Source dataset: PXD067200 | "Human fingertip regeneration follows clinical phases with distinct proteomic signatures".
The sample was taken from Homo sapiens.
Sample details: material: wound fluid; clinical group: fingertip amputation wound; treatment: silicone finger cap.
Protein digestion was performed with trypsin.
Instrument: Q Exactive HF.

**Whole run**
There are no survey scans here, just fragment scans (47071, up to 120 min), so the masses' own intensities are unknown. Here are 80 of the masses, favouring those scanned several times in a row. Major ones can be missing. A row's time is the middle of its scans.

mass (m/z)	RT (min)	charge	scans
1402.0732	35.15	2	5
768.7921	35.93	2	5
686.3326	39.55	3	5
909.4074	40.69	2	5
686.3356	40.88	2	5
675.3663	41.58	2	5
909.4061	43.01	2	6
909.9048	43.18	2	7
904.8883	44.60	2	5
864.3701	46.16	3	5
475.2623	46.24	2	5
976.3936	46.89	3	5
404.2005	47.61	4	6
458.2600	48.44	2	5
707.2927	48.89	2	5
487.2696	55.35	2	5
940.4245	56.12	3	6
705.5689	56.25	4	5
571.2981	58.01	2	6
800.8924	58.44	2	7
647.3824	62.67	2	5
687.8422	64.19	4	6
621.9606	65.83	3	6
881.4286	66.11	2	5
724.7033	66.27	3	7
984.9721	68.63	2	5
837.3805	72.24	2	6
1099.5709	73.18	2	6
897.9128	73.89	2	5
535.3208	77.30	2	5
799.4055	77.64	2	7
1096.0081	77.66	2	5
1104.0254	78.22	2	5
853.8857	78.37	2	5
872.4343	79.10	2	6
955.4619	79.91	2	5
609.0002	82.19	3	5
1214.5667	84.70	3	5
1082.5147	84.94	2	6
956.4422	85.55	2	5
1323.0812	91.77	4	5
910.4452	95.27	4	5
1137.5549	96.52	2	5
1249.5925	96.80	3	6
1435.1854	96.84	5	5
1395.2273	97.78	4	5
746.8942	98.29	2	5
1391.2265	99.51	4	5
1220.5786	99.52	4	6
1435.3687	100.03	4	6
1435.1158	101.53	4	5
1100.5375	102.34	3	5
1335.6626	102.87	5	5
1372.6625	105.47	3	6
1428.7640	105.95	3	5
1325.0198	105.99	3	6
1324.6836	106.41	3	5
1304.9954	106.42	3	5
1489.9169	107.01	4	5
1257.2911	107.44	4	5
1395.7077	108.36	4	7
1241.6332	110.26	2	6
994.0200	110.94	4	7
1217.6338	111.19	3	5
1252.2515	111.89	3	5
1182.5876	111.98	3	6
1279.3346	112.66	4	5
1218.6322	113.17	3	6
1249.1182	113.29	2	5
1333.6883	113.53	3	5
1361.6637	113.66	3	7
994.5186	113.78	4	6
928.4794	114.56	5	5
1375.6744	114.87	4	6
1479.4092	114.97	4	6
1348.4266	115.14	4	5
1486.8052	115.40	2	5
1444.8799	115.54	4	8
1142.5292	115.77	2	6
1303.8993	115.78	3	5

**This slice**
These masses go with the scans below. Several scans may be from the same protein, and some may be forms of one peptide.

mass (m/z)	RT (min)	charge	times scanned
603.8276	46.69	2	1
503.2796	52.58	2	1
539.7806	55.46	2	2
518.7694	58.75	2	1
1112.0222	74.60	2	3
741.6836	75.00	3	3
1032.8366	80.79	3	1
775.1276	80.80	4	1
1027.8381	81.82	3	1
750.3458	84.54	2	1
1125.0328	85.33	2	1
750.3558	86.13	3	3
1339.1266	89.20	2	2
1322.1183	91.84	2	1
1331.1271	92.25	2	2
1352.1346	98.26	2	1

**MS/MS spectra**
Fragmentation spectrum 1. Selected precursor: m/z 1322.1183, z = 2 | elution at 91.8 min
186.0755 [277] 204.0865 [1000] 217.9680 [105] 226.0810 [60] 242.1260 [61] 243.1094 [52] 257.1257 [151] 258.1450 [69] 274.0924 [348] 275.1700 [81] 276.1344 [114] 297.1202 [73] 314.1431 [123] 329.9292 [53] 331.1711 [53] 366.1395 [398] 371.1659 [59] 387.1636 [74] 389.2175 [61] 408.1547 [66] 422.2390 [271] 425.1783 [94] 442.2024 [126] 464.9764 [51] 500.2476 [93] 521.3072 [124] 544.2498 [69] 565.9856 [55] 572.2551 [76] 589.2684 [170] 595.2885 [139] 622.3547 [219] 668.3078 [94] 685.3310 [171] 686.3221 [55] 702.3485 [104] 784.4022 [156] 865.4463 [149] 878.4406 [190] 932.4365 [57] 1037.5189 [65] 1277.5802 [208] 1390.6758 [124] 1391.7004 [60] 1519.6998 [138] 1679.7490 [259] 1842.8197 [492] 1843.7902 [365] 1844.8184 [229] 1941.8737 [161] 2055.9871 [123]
Top candidate: ANQQFLVYC(+57.02)EID(-18.01)GSGNGWTVFQK
Certainty: medium, 65%
Not ruled out: ANQQFLVYC(+57.02)EIDGS(-18.01)GNGWTVFQK (very low, 20%); something else (very low, 15%)
The site of the modification is ambiguous.
Protein: Fibrinogen gamma chain (FGG, P02679)
Fragment assignments, taking the likeliest candidate:
ion	m/z
NQ internal	243.1094
QQ internal	257.1257
y2-NH3	258.1450
y2	275.1700
QF internal	276.1344
b3-NH3	297.1202
b3	314.1431
NQQ internal	371.1659
QFL internal	389.2175
y3	422.2390
b4-NH3	425.1783
b4	442.2024
y4	521.3072
b5-NH3	572.2551
b5	589.2684
y5	622.3547
b6-NH3	685.3310
b6	702.3485
b7-NH3	784.4022
y7	865.4463
y12	1277.5802
y13	1390.6758
y14	1519.6998
y15	1679.7490
y16	1842.8197
y17	1941.8737

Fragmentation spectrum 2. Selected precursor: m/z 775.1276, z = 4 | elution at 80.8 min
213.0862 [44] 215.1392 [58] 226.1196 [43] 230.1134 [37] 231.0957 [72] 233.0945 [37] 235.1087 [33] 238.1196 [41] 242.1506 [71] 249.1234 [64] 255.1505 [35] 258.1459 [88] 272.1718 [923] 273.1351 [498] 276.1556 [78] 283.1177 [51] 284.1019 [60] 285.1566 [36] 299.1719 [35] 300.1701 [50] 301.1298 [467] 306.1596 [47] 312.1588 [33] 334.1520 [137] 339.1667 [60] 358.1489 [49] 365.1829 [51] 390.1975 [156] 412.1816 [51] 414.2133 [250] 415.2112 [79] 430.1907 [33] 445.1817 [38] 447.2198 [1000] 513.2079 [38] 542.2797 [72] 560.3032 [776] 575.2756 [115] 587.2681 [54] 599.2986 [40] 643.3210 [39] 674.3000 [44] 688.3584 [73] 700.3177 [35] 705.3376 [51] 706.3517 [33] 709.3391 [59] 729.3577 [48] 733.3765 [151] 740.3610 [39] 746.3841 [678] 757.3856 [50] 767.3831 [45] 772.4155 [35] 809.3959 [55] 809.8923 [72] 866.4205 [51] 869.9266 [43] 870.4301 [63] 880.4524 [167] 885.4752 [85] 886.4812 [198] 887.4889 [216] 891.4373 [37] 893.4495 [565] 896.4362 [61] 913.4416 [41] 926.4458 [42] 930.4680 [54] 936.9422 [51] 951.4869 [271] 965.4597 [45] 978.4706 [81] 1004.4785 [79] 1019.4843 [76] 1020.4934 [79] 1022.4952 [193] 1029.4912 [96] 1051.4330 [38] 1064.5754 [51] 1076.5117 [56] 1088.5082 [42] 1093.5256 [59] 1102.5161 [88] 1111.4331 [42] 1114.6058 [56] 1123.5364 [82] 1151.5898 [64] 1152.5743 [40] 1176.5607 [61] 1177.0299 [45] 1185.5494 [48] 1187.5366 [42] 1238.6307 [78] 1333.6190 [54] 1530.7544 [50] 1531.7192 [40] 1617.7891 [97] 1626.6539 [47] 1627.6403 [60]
Top candidate: NWIQYK(+58.01)EGFGHLSPTGTTEFWLGNEK
Certainty: medium, 70%
Not ruled out: something else (very low, 30%)
Protein: Fibrinogen gamma chain (FGG, P02679), if the peptide is right
Fragment assignments:
ion	m/z
TE-H2O internal	213.0862
TE internal	231.0957
IQ internal	242.1506
y2-H2O	258.1459
a2	273.1351
y2	276.1556
b2-H2O	283.1177
b2-NH3	284.1019
LGN internal	285.1566
WI internal	300.1701
b2	301.1298
y6-NH3++	365.1829
y3	390.1975
b3	414.2133
y4-NH3	430.1907
y4	447.2198
b4	542.2797
y5	560.3032
PTGTTE internal	587.2681
b5	705.3376
y6-NH3	729.3577
y13++	740.3610
y6	746.3841
b13++	809.8923
b6	891.4373
y7	893.4495
y8-H2O	1004.4785
b7	1020.4934
y8	1022.4952
b18-H2O++	1029.4912
y9	1123.5364
b20++	1176.5607
y23-H2O++	1333.6190
b12	1531.7192

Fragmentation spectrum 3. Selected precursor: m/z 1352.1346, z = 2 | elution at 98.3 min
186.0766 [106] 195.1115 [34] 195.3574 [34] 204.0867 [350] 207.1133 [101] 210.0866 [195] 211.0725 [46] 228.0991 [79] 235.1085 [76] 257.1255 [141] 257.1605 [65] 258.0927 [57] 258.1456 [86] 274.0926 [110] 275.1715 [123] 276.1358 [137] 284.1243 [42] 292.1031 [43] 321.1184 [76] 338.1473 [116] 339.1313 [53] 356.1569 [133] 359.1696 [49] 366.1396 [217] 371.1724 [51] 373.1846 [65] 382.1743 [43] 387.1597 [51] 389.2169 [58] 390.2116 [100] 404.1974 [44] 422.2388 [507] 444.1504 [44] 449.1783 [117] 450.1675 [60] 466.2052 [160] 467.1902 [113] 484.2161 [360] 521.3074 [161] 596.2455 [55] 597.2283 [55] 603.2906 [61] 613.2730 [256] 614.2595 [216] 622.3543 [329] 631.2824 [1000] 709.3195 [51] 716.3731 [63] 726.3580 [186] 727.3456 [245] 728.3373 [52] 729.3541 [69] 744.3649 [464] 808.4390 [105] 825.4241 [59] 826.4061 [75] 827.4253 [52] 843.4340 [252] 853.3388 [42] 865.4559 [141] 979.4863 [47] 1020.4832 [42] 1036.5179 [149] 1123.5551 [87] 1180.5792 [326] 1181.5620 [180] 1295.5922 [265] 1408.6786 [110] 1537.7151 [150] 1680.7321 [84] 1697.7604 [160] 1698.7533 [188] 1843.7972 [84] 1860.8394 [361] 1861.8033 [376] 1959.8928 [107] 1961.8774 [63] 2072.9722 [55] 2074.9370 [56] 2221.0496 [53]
Top candidate: unidentified

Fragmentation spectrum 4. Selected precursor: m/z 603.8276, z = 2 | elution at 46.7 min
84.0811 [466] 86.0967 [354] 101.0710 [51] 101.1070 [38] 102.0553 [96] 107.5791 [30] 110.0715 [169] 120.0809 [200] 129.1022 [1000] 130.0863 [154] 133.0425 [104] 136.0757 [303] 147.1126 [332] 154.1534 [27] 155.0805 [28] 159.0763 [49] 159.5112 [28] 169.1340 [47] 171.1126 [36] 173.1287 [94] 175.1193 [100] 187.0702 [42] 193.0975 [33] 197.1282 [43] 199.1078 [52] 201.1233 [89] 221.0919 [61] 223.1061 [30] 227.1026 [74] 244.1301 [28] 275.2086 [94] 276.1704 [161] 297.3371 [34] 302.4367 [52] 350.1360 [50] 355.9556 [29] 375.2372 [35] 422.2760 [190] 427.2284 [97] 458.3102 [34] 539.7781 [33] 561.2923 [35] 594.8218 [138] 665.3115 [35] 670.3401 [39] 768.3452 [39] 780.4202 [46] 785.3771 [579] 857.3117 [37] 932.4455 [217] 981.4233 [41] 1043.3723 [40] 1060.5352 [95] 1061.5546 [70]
Top candidate: (+42.01)-RLDGSVDFKK
Certainty: medium, 65%
Not ruled out: something else (very low, 35%)
Protein: Fibrinogen gamma chain (FGG, P02679), if the peptide is right
Fragment assignments:
ion	m/z
imm. K-NH3	84.0811
imm. L/I	86.0967
imm. K	101.1070
imm. F	120.0809
y1-H2O	129.1022
y1-NH3	130.0863
y1	147.1126
GSV internal	244.1301
y2	275.2086
FK internal	276.1704
y3	422.2760
b3	427.2284
precursor-H2O++	594.8218
b7-NH3	768.3452
y7	780.4202
b7	785.3771
b8	932.4455
b9	1060.5352

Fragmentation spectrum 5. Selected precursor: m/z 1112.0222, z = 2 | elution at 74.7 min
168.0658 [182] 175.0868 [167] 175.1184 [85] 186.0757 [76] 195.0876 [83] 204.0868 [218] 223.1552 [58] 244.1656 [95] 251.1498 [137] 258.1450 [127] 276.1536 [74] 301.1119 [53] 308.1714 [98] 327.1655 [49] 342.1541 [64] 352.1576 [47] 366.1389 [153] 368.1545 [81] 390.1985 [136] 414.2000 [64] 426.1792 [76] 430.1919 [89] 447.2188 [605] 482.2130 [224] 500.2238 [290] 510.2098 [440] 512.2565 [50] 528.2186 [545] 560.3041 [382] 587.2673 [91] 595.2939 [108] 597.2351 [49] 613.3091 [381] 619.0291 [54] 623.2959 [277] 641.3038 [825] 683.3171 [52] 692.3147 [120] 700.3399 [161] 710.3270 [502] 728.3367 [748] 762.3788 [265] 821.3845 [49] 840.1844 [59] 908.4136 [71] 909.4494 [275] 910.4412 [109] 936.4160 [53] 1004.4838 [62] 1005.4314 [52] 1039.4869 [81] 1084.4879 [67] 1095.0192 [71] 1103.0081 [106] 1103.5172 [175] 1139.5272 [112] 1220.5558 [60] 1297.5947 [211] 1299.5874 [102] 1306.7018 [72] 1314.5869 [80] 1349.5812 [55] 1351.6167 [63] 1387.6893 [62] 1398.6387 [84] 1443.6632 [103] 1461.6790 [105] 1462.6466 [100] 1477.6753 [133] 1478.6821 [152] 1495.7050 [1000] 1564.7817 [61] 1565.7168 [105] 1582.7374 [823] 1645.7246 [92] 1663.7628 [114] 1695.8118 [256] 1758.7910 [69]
Top candidate: EGFGHLSPTGTTEFW(+15.99)LGNEK
Certainty: fairly high, 90%
Protein: Fibrinogen gamma chain (FGG, P02679)
Fragment assignments:
ion	m/z
GH internal	195.0876
HL-CO internal	223.1552
HL internal	251.1498
y2-H2O	258.1450
y2	276.1536
GNE internal	301.1119
GHL internal	308.1714
FGH internal	342.1541
y3	390.1985
LGNE internal	414.2000
y4-NH3	430.1919
y4	447.2188
a5	500.2238
b5-H2O	510.2098
b5	528.2186
y5	560.3041
PTGTTE internal	587.2673
a6	613.3091
b6-H2O	623.2959
b6	641.3038
a7	700.3399
b7-H2O	710.3270
b7	728.3367
y6	762.3788
b9-H2O	908.4136
y7	909.4494
b11	1084.4879
precursor-H2O++	1103.0081
precursor-NH3++	1103.5172
y9	1139.5272
y11	1297.5947
b13	1314.5869
y12	1398.6387
b14-H2O	1443.6632
b14	1461.6790
y13-H2O	1477.6753
y13-NH3	1478.6821
y13	1495.7050
y14-NH3	1565.7168
y14	1582.7374
b15-H2O	1645.7246
b15	1663.7628
y15	1695.8118
b16-H2O	1758.7910

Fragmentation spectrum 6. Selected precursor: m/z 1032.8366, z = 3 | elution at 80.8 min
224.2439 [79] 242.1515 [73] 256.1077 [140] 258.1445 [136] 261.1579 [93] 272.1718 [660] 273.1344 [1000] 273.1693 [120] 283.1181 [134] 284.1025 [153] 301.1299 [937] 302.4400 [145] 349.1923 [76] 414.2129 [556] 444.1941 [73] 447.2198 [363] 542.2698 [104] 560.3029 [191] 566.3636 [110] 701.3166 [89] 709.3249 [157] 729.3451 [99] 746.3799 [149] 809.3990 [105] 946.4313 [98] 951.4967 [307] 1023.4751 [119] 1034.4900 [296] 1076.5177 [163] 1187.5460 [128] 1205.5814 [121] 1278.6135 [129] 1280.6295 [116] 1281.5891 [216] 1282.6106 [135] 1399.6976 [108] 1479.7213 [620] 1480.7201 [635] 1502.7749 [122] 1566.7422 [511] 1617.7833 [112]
Top candidate: NWIQYK(+57.02)EGFGHLSPTGTTEFWLGNEK
Certainty: very low, 30%
Not ruled out: NWIQYKE(+57.02)GFGHLSPTGTTEFWLGNEK (very low, 5%); something else (medium, 65%)
The site of the modification is ambiguous.
Protein: Fibrinogen gamma chain (FGG, P02679), if the peptide is right
Fragment assignments, taking the likeliest candidate:
ion	m/z
IQ internal	242.1515
y2-H2O	258.1445
a2	273.1344
b2-H2O	283.1181
b2-NH3	284.1025
b2	301.1299
b3	414.2129
y4	447.2198
b4	542.2698
y5	560.3029
b11++	709.3249
y6-NH3	729.3451
y6	746.3799
b13++	809.3990
b8	1076.5177
b9-H2O	1205.5814
y11	1281.5891
y13	1479.7213
y13 isotope	1480.7201
y14	1566.7422
b13	1617.7833

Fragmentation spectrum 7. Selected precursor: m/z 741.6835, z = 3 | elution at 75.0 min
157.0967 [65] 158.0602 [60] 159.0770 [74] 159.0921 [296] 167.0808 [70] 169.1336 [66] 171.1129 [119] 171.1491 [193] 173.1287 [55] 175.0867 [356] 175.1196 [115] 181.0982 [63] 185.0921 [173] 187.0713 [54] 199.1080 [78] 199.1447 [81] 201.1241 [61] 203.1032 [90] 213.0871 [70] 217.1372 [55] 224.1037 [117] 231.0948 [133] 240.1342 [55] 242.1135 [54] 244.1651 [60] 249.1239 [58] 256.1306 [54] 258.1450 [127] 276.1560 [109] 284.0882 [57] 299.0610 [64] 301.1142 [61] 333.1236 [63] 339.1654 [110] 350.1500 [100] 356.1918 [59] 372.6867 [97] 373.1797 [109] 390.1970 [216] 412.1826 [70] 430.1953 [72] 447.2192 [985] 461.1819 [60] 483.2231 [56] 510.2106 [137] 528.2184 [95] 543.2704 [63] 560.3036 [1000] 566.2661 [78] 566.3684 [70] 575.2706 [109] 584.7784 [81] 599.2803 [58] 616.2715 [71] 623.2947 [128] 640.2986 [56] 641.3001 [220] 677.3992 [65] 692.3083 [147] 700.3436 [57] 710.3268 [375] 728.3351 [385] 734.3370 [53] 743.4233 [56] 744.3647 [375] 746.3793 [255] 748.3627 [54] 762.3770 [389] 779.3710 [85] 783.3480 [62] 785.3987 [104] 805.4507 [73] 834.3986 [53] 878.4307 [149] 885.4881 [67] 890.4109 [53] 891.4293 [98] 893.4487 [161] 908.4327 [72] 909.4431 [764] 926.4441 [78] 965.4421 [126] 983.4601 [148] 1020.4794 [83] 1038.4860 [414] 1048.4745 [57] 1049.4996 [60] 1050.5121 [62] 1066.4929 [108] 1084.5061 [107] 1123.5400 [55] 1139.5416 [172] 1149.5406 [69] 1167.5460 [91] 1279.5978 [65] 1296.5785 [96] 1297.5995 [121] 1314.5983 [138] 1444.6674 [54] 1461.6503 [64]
The same neutral mass as scan 5, at another charge and at about the same time. Shared peaks include that scan's y2, y3, y4, y5, y6, y7, y9 and y11.
Top candidate: EGFGHLSPTGTTEFW(+15.99)LGNEK
Certainty: fairly high, 90%
Protein: Fibrinogen gamma chain (FGG, P02679)
Fragment assignments:
ion	m/z
SP-CO internal	157.0967
a2	159.0770
imm. W	159.0921
SP-H2O internal	167.0808
LG internal	171.1129
LS-CO internal	173.1287
PT-H2O internal	181.0982
SP internal	185.0921
b2	187.0713
PT internal	199.1080
LS internal	201.1241
TT internal	203.1032
PTG internal	256.1306
y2-H2O	258.1450
y2	276.1560
GNE internal	301.1142
FW(+15.99) internal	350.1500
y6-H2O++	372.6867
y6-NH3++	373.1797
y3	390.1970
y4-NH3	430.1953
y4	447.2192
b10-H2O++	483.2231
b5-H2O	510.2106
b5	528.2184
y5-NH3	543.2704
y5	560.3036
b6-H2O	623.2947
y11-H2O++	640.2986
b6	641.3001
a7	700.3436
b7-H2O	710.3268
b7	728.3351
y6-H2O	744.3647
y13++	748.3627
y6	762.3770
y14-NH3++	783.3480
y7-H2O	891.4293
b9-H2O	908.4327
y7	909.4431
b9	926.4441
b10-H2O	965.4421
b10	983.4601
y8-H2O	1020.4794
y8	1038.4860
b11-H2O	1066.4929
b11	1084.5061
y9	1139.5416
b12-H2O	1167.5460
y11-H2O	1279.5978
b13-H2O	1296.5785
y11	1297.5995
b13	1314.5983
b14	1461.6503

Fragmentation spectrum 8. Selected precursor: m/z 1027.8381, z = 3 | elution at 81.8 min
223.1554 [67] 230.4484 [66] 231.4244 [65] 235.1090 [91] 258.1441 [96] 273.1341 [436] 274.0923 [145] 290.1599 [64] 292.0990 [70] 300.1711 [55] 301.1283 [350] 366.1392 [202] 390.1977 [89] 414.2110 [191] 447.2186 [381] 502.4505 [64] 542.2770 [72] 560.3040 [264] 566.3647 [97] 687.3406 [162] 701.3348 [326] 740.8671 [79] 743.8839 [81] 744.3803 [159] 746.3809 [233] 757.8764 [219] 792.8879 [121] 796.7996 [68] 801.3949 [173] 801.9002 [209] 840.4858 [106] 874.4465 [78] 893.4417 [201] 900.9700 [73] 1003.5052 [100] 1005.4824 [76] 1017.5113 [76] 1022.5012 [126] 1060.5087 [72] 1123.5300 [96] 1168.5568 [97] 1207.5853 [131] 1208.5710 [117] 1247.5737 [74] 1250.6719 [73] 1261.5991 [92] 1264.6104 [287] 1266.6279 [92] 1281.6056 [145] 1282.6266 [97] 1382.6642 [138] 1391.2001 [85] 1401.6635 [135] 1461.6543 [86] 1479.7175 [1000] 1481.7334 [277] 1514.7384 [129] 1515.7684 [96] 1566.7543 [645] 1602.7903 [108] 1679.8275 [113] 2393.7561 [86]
Against scan 5, this peptide measures about 858.46 Da heavier. The peaks in common include scan 5's y3, y4 and y5.
Top candidate: NWIQYK(+42.05)EGFGHLSPTGTTEFWLGNEK
Certainty: medium, 65%
Not ruled out: something else (very low, 35%)
Protein: Fibrinogen gamma chain (FGG, P02679), if the peptide is right
Fragment assignments:
ion	m/z
y2-H2O	258.1441
a2	273.1341
WI internal	300.1711
b2	301.1283
y3	390.1977
b3	414.2110
y4	447.2186
b4	542.2770
y5	560.3040
y6	746.3809
b13-H2O++	792.8879
b13++	801.9002
y7	893.4417
b15++	900.9700
y8-NH3	1005.4824
y8	1022.5012
y9	1123.5300
b20++	1168.5568
y10-NH3	1207.5853
b21++	1261.5991
y11	1281.6056
y12	1382.6642
y24++	1391.2001
y13	1479.7175
b12	1515.7684
y14	1566.7543
b13	1602.7903
y15	1679.8275

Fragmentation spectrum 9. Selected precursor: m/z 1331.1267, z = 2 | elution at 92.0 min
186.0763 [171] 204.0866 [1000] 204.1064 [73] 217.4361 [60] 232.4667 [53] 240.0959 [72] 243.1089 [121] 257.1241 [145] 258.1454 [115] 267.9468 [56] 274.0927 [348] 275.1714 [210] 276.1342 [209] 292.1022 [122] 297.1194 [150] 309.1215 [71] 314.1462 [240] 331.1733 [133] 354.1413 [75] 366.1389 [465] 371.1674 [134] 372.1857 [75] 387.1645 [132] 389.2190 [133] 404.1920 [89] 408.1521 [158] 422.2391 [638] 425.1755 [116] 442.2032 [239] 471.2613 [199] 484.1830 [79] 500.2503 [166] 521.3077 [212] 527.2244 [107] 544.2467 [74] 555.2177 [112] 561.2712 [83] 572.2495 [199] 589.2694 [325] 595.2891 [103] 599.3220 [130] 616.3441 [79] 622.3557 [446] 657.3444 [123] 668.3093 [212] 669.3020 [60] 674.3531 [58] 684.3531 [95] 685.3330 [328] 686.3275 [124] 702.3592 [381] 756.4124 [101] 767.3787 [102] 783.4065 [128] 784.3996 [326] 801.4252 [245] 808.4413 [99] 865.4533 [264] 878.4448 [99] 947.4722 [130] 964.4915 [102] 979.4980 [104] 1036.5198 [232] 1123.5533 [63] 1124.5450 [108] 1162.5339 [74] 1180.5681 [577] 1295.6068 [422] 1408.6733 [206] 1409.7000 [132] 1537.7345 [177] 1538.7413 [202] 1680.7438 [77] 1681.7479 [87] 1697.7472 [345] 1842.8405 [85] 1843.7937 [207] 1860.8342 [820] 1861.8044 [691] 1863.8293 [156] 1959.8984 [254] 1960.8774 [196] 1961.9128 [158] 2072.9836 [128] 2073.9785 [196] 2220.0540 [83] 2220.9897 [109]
Top candidate: ANQQFLVYC(+57.02)EIDGSGNGWTVFQK
Certainty: high, 99%
Protein: Fibrinogen gamma chain (FGG, P02679)
Fragment assignments:
ion	m/z
NQ internal	243.1089
QQ internal	257.1241
y2-NH3	258.1454
y2	275.1714
QF internal	276.1342
b3-NH3	297.1194
b3	314.1462
NQQ internal	371.1674
QFL internal	389.2190
QQF internal	404.1920
y3	422.2391
b4-NH3	425.1755
b4	442.2032
y4	521.3077
b5-NH3	572.2495
b5	589.2694
y5	622.3557
b6-H2O	684.3531
b6-NH3	685.3330
b6	702.3592
b7-H2O	783.4065
b7-NH3	784.3996
b7	801.4252
y6	808.4413
y7	865.4533
b8-NH3	947.4722
b8	964.4915
y8	979.4980
y9	1036.5198
y10	1123.5533
y11	1180.5681
y12	1295.6068
y13	1408.6733
y14	1537.7345
y14 isotope	1538.7413
y15-NH3	1680.7438
y15-NH3 isotope	1681.7479
y15	1697.7472
y16-H2O	1842.8405
y16-NH3	1843.7937
y16	1860.8342
y17	1959.8984
y18	2072.9836
y18 isotope	2073.9785
y19	2220.0540

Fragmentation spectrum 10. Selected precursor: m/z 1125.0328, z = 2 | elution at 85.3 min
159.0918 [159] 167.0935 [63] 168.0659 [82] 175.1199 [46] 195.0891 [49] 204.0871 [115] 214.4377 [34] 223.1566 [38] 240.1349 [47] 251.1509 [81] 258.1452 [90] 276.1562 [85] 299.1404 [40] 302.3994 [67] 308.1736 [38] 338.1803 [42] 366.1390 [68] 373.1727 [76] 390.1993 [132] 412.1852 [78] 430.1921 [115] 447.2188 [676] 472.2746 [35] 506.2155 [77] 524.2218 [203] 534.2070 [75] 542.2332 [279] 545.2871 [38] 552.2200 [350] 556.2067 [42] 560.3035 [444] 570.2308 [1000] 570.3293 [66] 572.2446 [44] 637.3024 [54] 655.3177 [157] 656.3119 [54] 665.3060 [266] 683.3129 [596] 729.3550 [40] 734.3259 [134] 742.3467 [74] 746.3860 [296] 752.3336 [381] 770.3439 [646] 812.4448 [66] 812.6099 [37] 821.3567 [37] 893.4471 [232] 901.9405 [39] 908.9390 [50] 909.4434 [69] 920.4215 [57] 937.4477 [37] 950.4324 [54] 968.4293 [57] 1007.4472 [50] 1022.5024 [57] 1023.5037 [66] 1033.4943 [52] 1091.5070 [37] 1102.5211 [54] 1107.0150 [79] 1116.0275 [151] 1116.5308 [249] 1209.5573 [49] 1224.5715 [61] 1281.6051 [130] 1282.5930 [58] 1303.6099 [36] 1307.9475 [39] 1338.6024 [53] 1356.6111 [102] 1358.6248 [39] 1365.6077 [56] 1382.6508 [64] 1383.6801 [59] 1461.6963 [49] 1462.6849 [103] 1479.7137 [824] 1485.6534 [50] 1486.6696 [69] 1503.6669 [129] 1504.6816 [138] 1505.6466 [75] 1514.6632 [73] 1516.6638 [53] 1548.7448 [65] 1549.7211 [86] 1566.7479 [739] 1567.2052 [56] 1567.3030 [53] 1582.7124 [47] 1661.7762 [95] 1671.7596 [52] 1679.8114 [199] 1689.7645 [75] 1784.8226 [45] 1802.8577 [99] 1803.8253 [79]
Top candidate: (+42.01)-EGFGHLSPTGTTEFWLGNEK
Certainty: low, 50%
Not ruled out: something else (low, 50%)
Protein: Fibrinogen gamma chain (FGG, P02679), if the peptide is right
Fragment assignments:
ion	m/z
imm. W	159.0918
GH-CO internal	167.0935
GH internal	195.0891
HL-CO internal	223.1566
HL internal	251.1509
y2-H2O	258.1452
y2	276.1562
GHL internal	308.1736
HLS internal	338.1803
y3-NH3	373.1727
y3	390.1993
y4-NH3	430.1921
y4	447.2188
a5	542.2332
b5-H2O	552.2200
y5	560.3035
b5	570.2308
a6	655.3177
b6-H2O	665.3060
b6	683.3129
y6-NH3	729.3550
a7	742.3467
y6	746.3860
b14++	752.3336
b7	770.3439
y7	893.4471
b16++	901.9405
y16++	908.9390
y16++ isotope	909.4434
y17++	937.4477
b9-H2O	950.4324
b9	968.4293
b10-H2O	1007.4472
y8	1022.5024
y8 isotope	1023.5037
precursor-H2O++	1116.0275
precursor-NH3++	1116.5308
b12-H2O	1209.5573
y10	1224.5715
y11	1281.6051
b13-H2O	1338.6024
b13	1356.6111
y12-NH3	1365.6077
y12	1382.6508
y13-H2O	1461.6963
y13-NH3	1462.6849
y13	1479.7137
b14-H2O	1485.6534
b14-H2O isotope	1486.6696
b14	1503.6669
b14 isotope	1504.6816
y14-H2O	1548.7448
y14-NH3	1549.7211
y14	1566.7479
b15-H2O	1671.7596
y15	1679.8114
b15	1689.7645
b16-H2O	1784.8226
b16	1802.8577

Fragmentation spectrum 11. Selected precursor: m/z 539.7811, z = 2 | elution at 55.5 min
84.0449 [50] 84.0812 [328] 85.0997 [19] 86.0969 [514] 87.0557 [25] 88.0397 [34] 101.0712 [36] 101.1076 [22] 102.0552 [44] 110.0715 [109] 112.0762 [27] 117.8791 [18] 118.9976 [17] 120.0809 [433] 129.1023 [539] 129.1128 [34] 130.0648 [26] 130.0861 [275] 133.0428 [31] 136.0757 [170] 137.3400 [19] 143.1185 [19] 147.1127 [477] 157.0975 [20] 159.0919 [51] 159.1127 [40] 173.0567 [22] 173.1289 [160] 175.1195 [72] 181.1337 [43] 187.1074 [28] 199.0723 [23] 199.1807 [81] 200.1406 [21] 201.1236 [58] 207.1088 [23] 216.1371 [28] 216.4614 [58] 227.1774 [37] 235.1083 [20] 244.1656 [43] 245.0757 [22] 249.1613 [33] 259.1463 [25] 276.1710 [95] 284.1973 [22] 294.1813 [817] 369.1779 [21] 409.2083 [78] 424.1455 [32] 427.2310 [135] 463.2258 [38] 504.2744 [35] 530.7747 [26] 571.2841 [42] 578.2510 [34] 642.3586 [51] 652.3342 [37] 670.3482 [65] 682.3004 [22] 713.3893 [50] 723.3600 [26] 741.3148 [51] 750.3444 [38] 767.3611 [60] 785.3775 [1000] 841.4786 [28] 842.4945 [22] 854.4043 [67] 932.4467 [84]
Top candidate: (+42.01)-RLDGSVDFK
Certainty: medium, 75%
Not ruled out: something else (very low, 25%)
Protein: Fibrinogen gamma chain (FGG, P02679), if the peptide is right
Fragment assignments:
ion	m/z
imm. K-NH3	84.0812
imm. L/I	86.0969
imm. D	88.0397
imm. K	101.1076
imm. F	120.0809
y1-H2O	129.1023
imm. R	129.1128
y1-NH3	130.0861
y1	147.1127
SV-CO internal	159.1127
DG internal	173.0567
SV internal	187.1074
y2-H2O	276.1710
y2	294.1813
y3	409.2083
b3	427.2310
precursor-H2O++	530.7747
b5	571.2841
a6	642.3586
y6	652.3342
b6	670.3482
y7	767.3611
b7	785.3775
b8	932.4467

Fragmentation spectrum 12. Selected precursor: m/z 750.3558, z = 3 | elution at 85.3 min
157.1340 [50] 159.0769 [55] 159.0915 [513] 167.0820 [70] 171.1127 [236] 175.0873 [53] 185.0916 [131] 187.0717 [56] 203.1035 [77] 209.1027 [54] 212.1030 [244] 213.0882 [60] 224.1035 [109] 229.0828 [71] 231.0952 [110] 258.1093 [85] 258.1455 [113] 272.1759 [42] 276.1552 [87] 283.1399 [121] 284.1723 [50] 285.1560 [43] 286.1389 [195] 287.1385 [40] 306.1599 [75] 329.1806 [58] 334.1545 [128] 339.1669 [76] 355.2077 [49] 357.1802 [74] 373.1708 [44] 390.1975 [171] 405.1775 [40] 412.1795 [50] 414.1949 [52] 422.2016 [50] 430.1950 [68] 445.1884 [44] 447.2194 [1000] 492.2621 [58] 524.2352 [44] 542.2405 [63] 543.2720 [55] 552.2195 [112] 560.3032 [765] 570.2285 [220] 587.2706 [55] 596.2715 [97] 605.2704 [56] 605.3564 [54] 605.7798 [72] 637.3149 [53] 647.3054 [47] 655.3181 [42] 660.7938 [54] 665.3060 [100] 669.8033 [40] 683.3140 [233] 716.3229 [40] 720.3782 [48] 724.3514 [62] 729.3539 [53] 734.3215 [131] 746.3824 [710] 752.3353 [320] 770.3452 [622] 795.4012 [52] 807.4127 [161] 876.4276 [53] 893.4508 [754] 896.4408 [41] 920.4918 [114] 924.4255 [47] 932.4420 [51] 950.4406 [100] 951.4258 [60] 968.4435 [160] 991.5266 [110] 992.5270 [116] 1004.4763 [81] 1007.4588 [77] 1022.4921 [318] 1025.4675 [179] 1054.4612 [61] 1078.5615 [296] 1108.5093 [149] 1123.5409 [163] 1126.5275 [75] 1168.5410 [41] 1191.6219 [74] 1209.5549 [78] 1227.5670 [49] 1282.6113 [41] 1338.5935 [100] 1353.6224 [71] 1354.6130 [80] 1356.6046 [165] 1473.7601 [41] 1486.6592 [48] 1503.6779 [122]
Against scan 5, the neutral mass is about 26.02 Da heavier. Shared peaks include scan 5's y2, y3, y4 and y5.
Top candidate: (+42.01)-EGFGHLSPTGTTEFWLGNEK
Certainty: medium, 65%
Not ruled out: something else (very low, 35%)
Protein: Fibrinogen gamma chain (FGG, P02679), if the peptide is right
Fragment assignments:
ion	m/z
TG internal	159.0769
imm. W	159.0915
SP-H2O internal	167.0820
LG internal	171.1127
SP internal	185.0916
TT internal	203.1035
TE-H2O internal	213.0882
b2	229.0828
TE internal	231.0952
y2-H2O	258.1455
y2	276.1552
LGN internal	285.1560
SPT internal	286.1389
FW-CO internal	306.1599
FW internal	334.1545
y3-NH3	373.1708
y3	390.1975
LGNE internal	414.1949
y4-NH3	430.1950
y4	447.2194
y5-NH3	543.2720
b5-H2O	552.2195
y5	560.3032
b5	570.2285
PTGTTE internal	587.2706
a6	655.3181
b6-H2O	665.3060
b13-H2O++	669.8033
b6	683.3140
y6-NH3	729.3539
y6	746.3824
b14++	752.3353
b7	770.3452
y7-NH3	876.4276
y7	893.4508
b9-H2O	950.4406
b9	968.4435
y8-H2O	1004.4763
b10-H2O	1007.4588
y8	1022.4921
b10	1025.4675
b11-H2O	1108.5093
y9	1123.5409
b12-H2O	1209.5549
b12	1227.5670
b13-H2O	1338.5935
b13	1356.6046
b14	1503.6779

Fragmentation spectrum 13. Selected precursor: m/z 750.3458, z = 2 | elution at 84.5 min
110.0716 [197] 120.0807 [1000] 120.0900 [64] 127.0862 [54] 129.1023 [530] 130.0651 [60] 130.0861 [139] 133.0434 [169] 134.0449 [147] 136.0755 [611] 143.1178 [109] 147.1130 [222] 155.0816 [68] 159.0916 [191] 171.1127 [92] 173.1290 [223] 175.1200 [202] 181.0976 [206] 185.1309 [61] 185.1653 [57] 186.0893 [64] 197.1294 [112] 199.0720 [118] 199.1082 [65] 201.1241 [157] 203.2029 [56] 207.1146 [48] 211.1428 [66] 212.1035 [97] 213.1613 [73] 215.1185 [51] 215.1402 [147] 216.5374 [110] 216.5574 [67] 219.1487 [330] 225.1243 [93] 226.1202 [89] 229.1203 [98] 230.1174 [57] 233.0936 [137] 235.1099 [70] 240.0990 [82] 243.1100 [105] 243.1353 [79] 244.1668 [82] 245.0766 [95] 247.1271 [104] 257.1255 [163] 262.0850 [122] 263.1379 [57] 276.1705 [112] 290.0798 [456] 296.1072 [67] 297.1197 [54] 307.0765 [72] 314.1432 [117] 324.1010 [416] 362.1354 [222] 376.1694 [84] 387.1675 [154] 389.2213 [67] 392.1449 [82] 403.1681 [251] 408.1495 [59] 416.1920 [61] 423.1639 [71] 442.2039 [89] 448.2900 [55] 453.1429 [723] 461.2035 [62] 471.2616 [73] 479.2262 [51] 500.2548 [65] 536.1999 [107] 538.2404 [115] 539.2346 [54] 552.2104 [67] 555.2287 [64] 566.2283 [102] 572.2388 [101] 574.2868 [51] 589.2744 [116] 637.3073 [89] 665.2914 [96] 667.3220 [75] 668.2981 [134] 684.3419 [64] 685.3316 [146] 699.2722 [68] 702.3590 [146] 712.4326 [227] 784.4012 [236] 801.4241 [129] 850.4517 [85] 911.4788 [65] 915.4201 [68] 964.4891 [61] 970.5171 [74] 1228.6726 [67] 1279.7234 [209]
Relative to scan 9, this peptide measures about 1161.56 Da lighter. Recurring here: scan 9's b3, b4, b5, b6, b7 and b8. Moved by the same mass: scan 9's y12 to 134.0449 (y1 here), y14 to 376.1694 (y3 here), y16 to 699.2722 (y5 here).
Top candidate: ANQQFLVYC(+57.02)EID
Certainty: high, 99%
Protein: Fibrinogen gamma chain (FGG, P02679)
Fragment assignments:
ion	m/z
imm. F	120.0807
imm. C(cam)	133.0434
y1	134.0449
imm. Y	136.0755
b2	186.0893
y2-H2O	229.1203
y2	247.1271
b3-NH3	297.1197
b3	314.1432
y3	376.1694
QFL internal	389.2213
b4	442.2039
YC(+57.02)E internal	453.1429
y4	536.1999
VYC(+57.02)E internal	552.2104
YC(+57.02)EI internal	566.2283
b5-NH3	572.2388
b5	589.2744
b6-H2O	684.3419
b6-NH3	685.3316
y5	699.2722
b6	702.3590
b7-NH3	784.4012
b7	801.4241
b8	964.4891

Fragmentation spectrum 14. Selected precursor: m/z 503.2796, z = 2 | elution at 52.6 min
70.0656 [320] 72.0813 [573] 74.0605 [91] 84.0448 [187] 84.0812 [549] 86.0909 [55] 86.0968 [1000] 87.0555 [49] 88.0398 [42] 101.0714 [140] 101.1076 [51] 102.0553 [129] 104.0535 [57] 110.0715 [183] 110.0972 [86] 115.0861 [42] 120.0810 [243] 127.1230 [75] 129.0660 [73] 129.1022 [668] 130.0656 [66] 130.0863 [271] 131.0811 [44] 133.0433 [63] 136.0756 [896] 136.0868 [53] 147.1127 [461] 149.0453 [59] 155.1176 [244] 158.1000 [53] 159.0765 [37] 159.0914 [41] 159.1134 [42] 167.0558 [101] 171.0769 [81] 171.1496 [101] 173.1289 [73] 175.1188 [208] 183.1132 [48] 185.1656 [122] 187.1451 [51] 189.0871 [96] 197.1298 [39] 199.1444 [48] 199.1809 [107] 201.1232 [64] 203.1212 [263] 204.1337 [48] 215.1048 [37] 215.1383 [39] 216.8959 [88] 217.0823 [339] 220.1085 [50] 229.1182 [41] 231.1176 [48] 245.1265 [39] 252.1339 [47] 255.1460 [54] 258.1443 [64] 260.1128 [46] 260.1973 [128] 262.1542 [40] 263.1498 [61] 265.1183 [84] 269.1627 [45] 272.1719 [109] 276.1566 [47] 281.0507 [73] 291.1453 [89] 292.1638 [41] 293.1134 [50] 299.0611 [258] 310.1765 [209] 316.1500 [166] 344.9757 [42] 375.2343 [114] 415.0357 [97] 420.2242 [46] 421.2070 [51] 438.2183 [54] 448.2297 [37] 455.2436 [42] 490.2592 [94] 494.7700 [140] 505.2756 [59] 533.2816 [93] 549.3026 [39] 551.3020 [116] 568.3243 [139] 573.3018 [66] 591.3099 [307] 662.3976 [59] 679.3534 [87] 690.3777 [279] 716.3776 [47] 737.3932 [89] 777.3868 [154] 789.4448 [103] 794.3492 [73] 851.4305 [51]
Top candidate: (+26.02)-KNWIQYK
Certainty: fairly high, 85%
Not ruled out: something else (very low, 15%)
Protein: Fibrinogen gamma chain (FGG, P02679)
Fragment assignments:
ion	m/z
imm. Q-NH3	84.0448
imm. K-NH3	84.0812
imm. L/I	86.0968
imm. N	87.0555
imm. Q	101.0714
imm. K	101.1076
a1	127.1230
y1-H2O	129.1022
y1-NH3	130.0863
imm. Y	136.0756
y1	147.1127
b1	155.1176
imm. W	159.0914
b2-NH3	252.1339
b2	269.1627
b4-NH3++	276.1566
y2-H2O	292.1638
y2	310.1765
y3-H2O	420.2242
y3-NH3	421.2070
b3-NH3	438.2183
b3	455.2436
precursor-NH3++	494.7700
b4-NH3	551.3020
b4	568.3243
b5-NH3	679.3534
y5	737.3932
y6	851.4305

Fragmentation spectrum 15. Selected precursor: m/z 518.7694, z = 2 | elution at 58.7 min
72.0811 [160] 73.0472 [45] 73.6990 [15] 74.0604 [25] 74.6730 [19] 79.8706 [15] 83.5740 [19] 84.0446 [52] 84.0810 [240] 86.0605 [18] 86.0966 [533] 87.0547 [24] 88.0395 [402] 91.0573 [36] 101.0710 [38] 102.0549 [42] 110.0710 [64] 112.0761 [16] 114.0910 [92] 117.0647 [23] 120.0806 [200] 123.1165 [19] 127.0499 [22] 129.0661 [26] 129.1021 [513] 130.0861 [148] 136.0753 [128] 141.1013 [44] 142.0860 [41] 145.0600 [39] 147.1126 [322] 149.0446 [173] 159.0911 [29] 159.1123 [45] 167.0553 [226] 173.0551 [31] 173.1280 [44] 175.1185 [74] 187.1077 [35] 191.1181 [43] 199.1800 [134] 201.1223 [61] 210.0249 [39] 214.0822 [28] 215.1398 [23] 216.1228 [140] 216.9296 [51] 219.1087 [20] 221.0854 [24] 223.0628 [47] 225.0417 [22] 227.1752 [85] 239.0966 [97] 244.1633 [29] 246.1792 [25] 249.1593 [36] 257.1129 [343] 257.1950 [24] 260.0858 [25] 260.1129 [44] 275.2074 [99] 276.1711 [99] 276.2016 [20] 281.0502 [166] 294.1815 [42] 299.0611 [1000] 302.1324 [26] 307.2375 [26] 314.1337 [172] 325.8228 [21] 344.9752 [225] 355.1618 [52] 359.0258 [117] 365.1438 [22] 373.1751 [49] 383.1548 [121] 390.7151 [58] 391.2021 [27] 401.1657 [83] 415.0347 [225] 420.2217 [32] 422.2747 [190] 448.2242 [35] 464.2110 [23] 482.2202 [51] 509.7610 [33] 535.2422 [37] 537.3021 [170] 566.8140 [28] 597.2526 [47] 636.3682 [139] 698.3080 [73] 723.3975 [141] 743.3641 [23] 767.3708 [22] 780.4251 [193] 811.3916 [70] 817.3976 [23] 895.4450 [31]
Top candidate: (+27.99)-LDGSVDFKK
Certainty: fairly high, 90%
Protein: Fibrinogen gamma chain (FGG, P02679)
Fragment assignments:
ion	m/z
imm. V	72.0811
imm. K-NH3	84.0810
imm. L/I	86.0966
imm. D	88.0395
a1	114.0910
imm. F	120.0806
y1-H2O	129.1021
y1-NH3	130.0861
b1	142.0860
y1	147.1126
b2	257.1129
y2-H2O	257.1950
DGS internal	260.0858
y2	275.2074
SVD internal	302.1324
b3	314.1337
b4-H2O	383.1548
y7++	390.7151
b4	401.1657
y3	422.2747
y8++	448.2242
b5-H2O	482.2202
precursor-H2O++	509.7610
y4	537.3021
b6-H2O	597.2526
y5	636.3682
y6	723.3975
y7	780.4251
y8	895.4450

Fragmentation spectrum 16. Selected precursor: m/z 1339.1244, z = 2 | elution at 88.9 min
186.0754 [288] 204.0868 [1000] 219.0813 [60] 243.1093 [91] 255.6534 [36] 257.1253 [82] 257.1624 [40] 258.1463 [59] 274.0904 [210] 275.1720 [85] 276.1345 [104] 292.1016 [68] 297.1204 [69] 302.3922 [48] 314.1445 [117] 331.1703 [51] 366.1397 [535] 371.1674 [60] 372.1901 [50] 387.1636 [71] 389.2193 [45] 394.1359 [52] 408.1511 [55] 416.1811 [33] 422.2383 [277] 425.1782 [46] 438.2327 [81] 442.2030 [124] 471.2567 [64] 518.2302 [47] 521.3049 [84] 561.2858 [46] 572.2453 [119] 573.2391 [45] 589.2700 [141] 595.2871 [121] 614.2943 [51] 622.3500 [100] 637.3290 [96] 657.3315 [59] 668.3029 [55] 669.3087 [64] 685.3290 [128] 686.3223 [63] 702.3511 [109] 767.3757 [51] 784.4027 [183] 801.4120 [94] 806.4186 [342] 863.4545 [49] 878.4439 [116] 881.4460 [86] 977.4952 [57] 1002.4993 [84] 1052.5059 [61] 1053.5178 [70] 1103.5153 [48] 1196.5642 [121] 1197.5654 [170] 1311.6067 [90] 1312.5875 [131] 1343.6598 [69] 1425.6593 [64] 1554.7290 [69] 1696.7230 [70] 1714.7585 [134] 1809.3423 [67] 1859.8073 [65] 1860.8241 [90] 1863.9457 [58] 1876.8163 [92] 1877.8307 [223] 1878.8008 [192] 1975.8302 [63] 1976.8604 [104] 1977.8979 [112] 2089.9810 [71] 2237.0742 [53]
Compared with scan 9, the neutral mass is about 16.00 Da heavier. The peaks in common include that scan's b4, b5, b6, b7, y2, y3, y4 and y5. Moved by the same mass: that scan's y7 to 881.4460, y9 to 1052.5059, y11 to 1196.5642, y12 to 1311.6067, y16 to 1876.8163.
Top candidate: ANQQFLVYC(+57.02)EIDGSGNGW(+15.99)TVFQK
Certainty: medium, 75%
Not ruled out: something else (very low, 25%)
Protein: Fibrinogen gamma chain (FGG, P02679), if the peptide is right
Fragment assignments:
ion	m/z
y2-NH3	258.1463
y2	275.1720
b3-NH3	297.1204
b3	314.1445
NQQ internal	371.1674
QFL internal	389.2193
y3	422.2383
b4-NH3	425.1782
b4	442.2030
NQQF internal	518.2302
y4	521.3049
b5-NH3	572.2453
b5	589.2700
y5	622.3500
b6-NH3	685.3290
b6	702.3511
b7-NH3	784.4027
b7	801.4120
y6-H2O	806.4186
y7	881.4460
y8-H2O	977.4952
y9	1052.5059
y9 isotope	1053.5178
y11	1196.5642
y11 isotope	1197.5654
y12	1311.6067
y15-NH3	1696.7230
y16-NH3	1859.8073
y16-NH3 isotope	1860.8241
y16	1876.8163

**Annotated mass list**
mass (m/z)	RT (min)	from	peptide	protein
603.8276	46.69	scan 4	(+42.01)-RLDGSVDFKK (uncertain)	FGG, if the peptide is right
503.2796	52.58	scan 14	(+26.02)-KNWIQYK	FGG
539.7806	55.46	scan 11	(+42.01)-RLDGSVDFK (uncertain)	FGG, if the peptide is right
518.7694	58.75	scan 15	(+27.99)-LDGSVDFKK	FGG
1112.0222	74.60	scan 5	EGFGHLSPTGTTEFW(+15.99)LGNEK	FGG
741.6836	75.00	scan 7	EGFGHLSPTGTTEFW(+15.99)LGNEK	FGG
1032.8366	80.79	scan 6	NWIQYK(+57.02)EGFGHLSPTGTTEFWLGNEK (only a guess)	FGG, if the peptide is right
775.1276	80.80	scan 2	NWIQYK(+58.01)EGFGHLSPTGTTEFWLGNEK (uncertain)	FGG, if the peptide is right
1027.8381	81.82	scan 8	NWIQYK(+42.05)EGFGHLSPTGTTEFWLGNEK (uncertain)	FGG, if the peptide is right
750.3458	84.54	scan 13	ANQQFLVYC(+57.02)EID	FGG
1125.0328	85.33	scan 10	(+42.01)-EGFGHLSPTGTTEFWLGNEK (only a guess)	FGG, if the peptide is right
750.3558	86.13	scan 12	(+42.01)-EGFGHLSPTGTTEFWLGNEK (uncertain)	FGG, if the peptide is right
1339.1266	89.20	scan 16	ANQQFLVYC(+57.02)EIDGSGNGW(+15.99)TVFQK (uncertain)	FGG, if the peptide is right
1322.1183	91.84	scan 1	ANQQFLVYC(+57.02)EID(-18.01)GSGNGWTVFQK (site uncertain)	FGG
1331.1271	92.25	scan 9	ANQQFLVYC(+57.02)EIDGSGNGWTVFQK	FGG
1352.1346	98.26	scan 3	no label	-

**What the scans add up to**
- Scans 1, 5, 7, 9, 13, 14 and 15: 5 peptides of Fibrinogen gamma chain (FGG, P02679). These scans cover residues 200-222 and 224-258 of its 453 residues. Scans 2, 4, 6, 8, 10, 11, 12 and 16 may belong here too.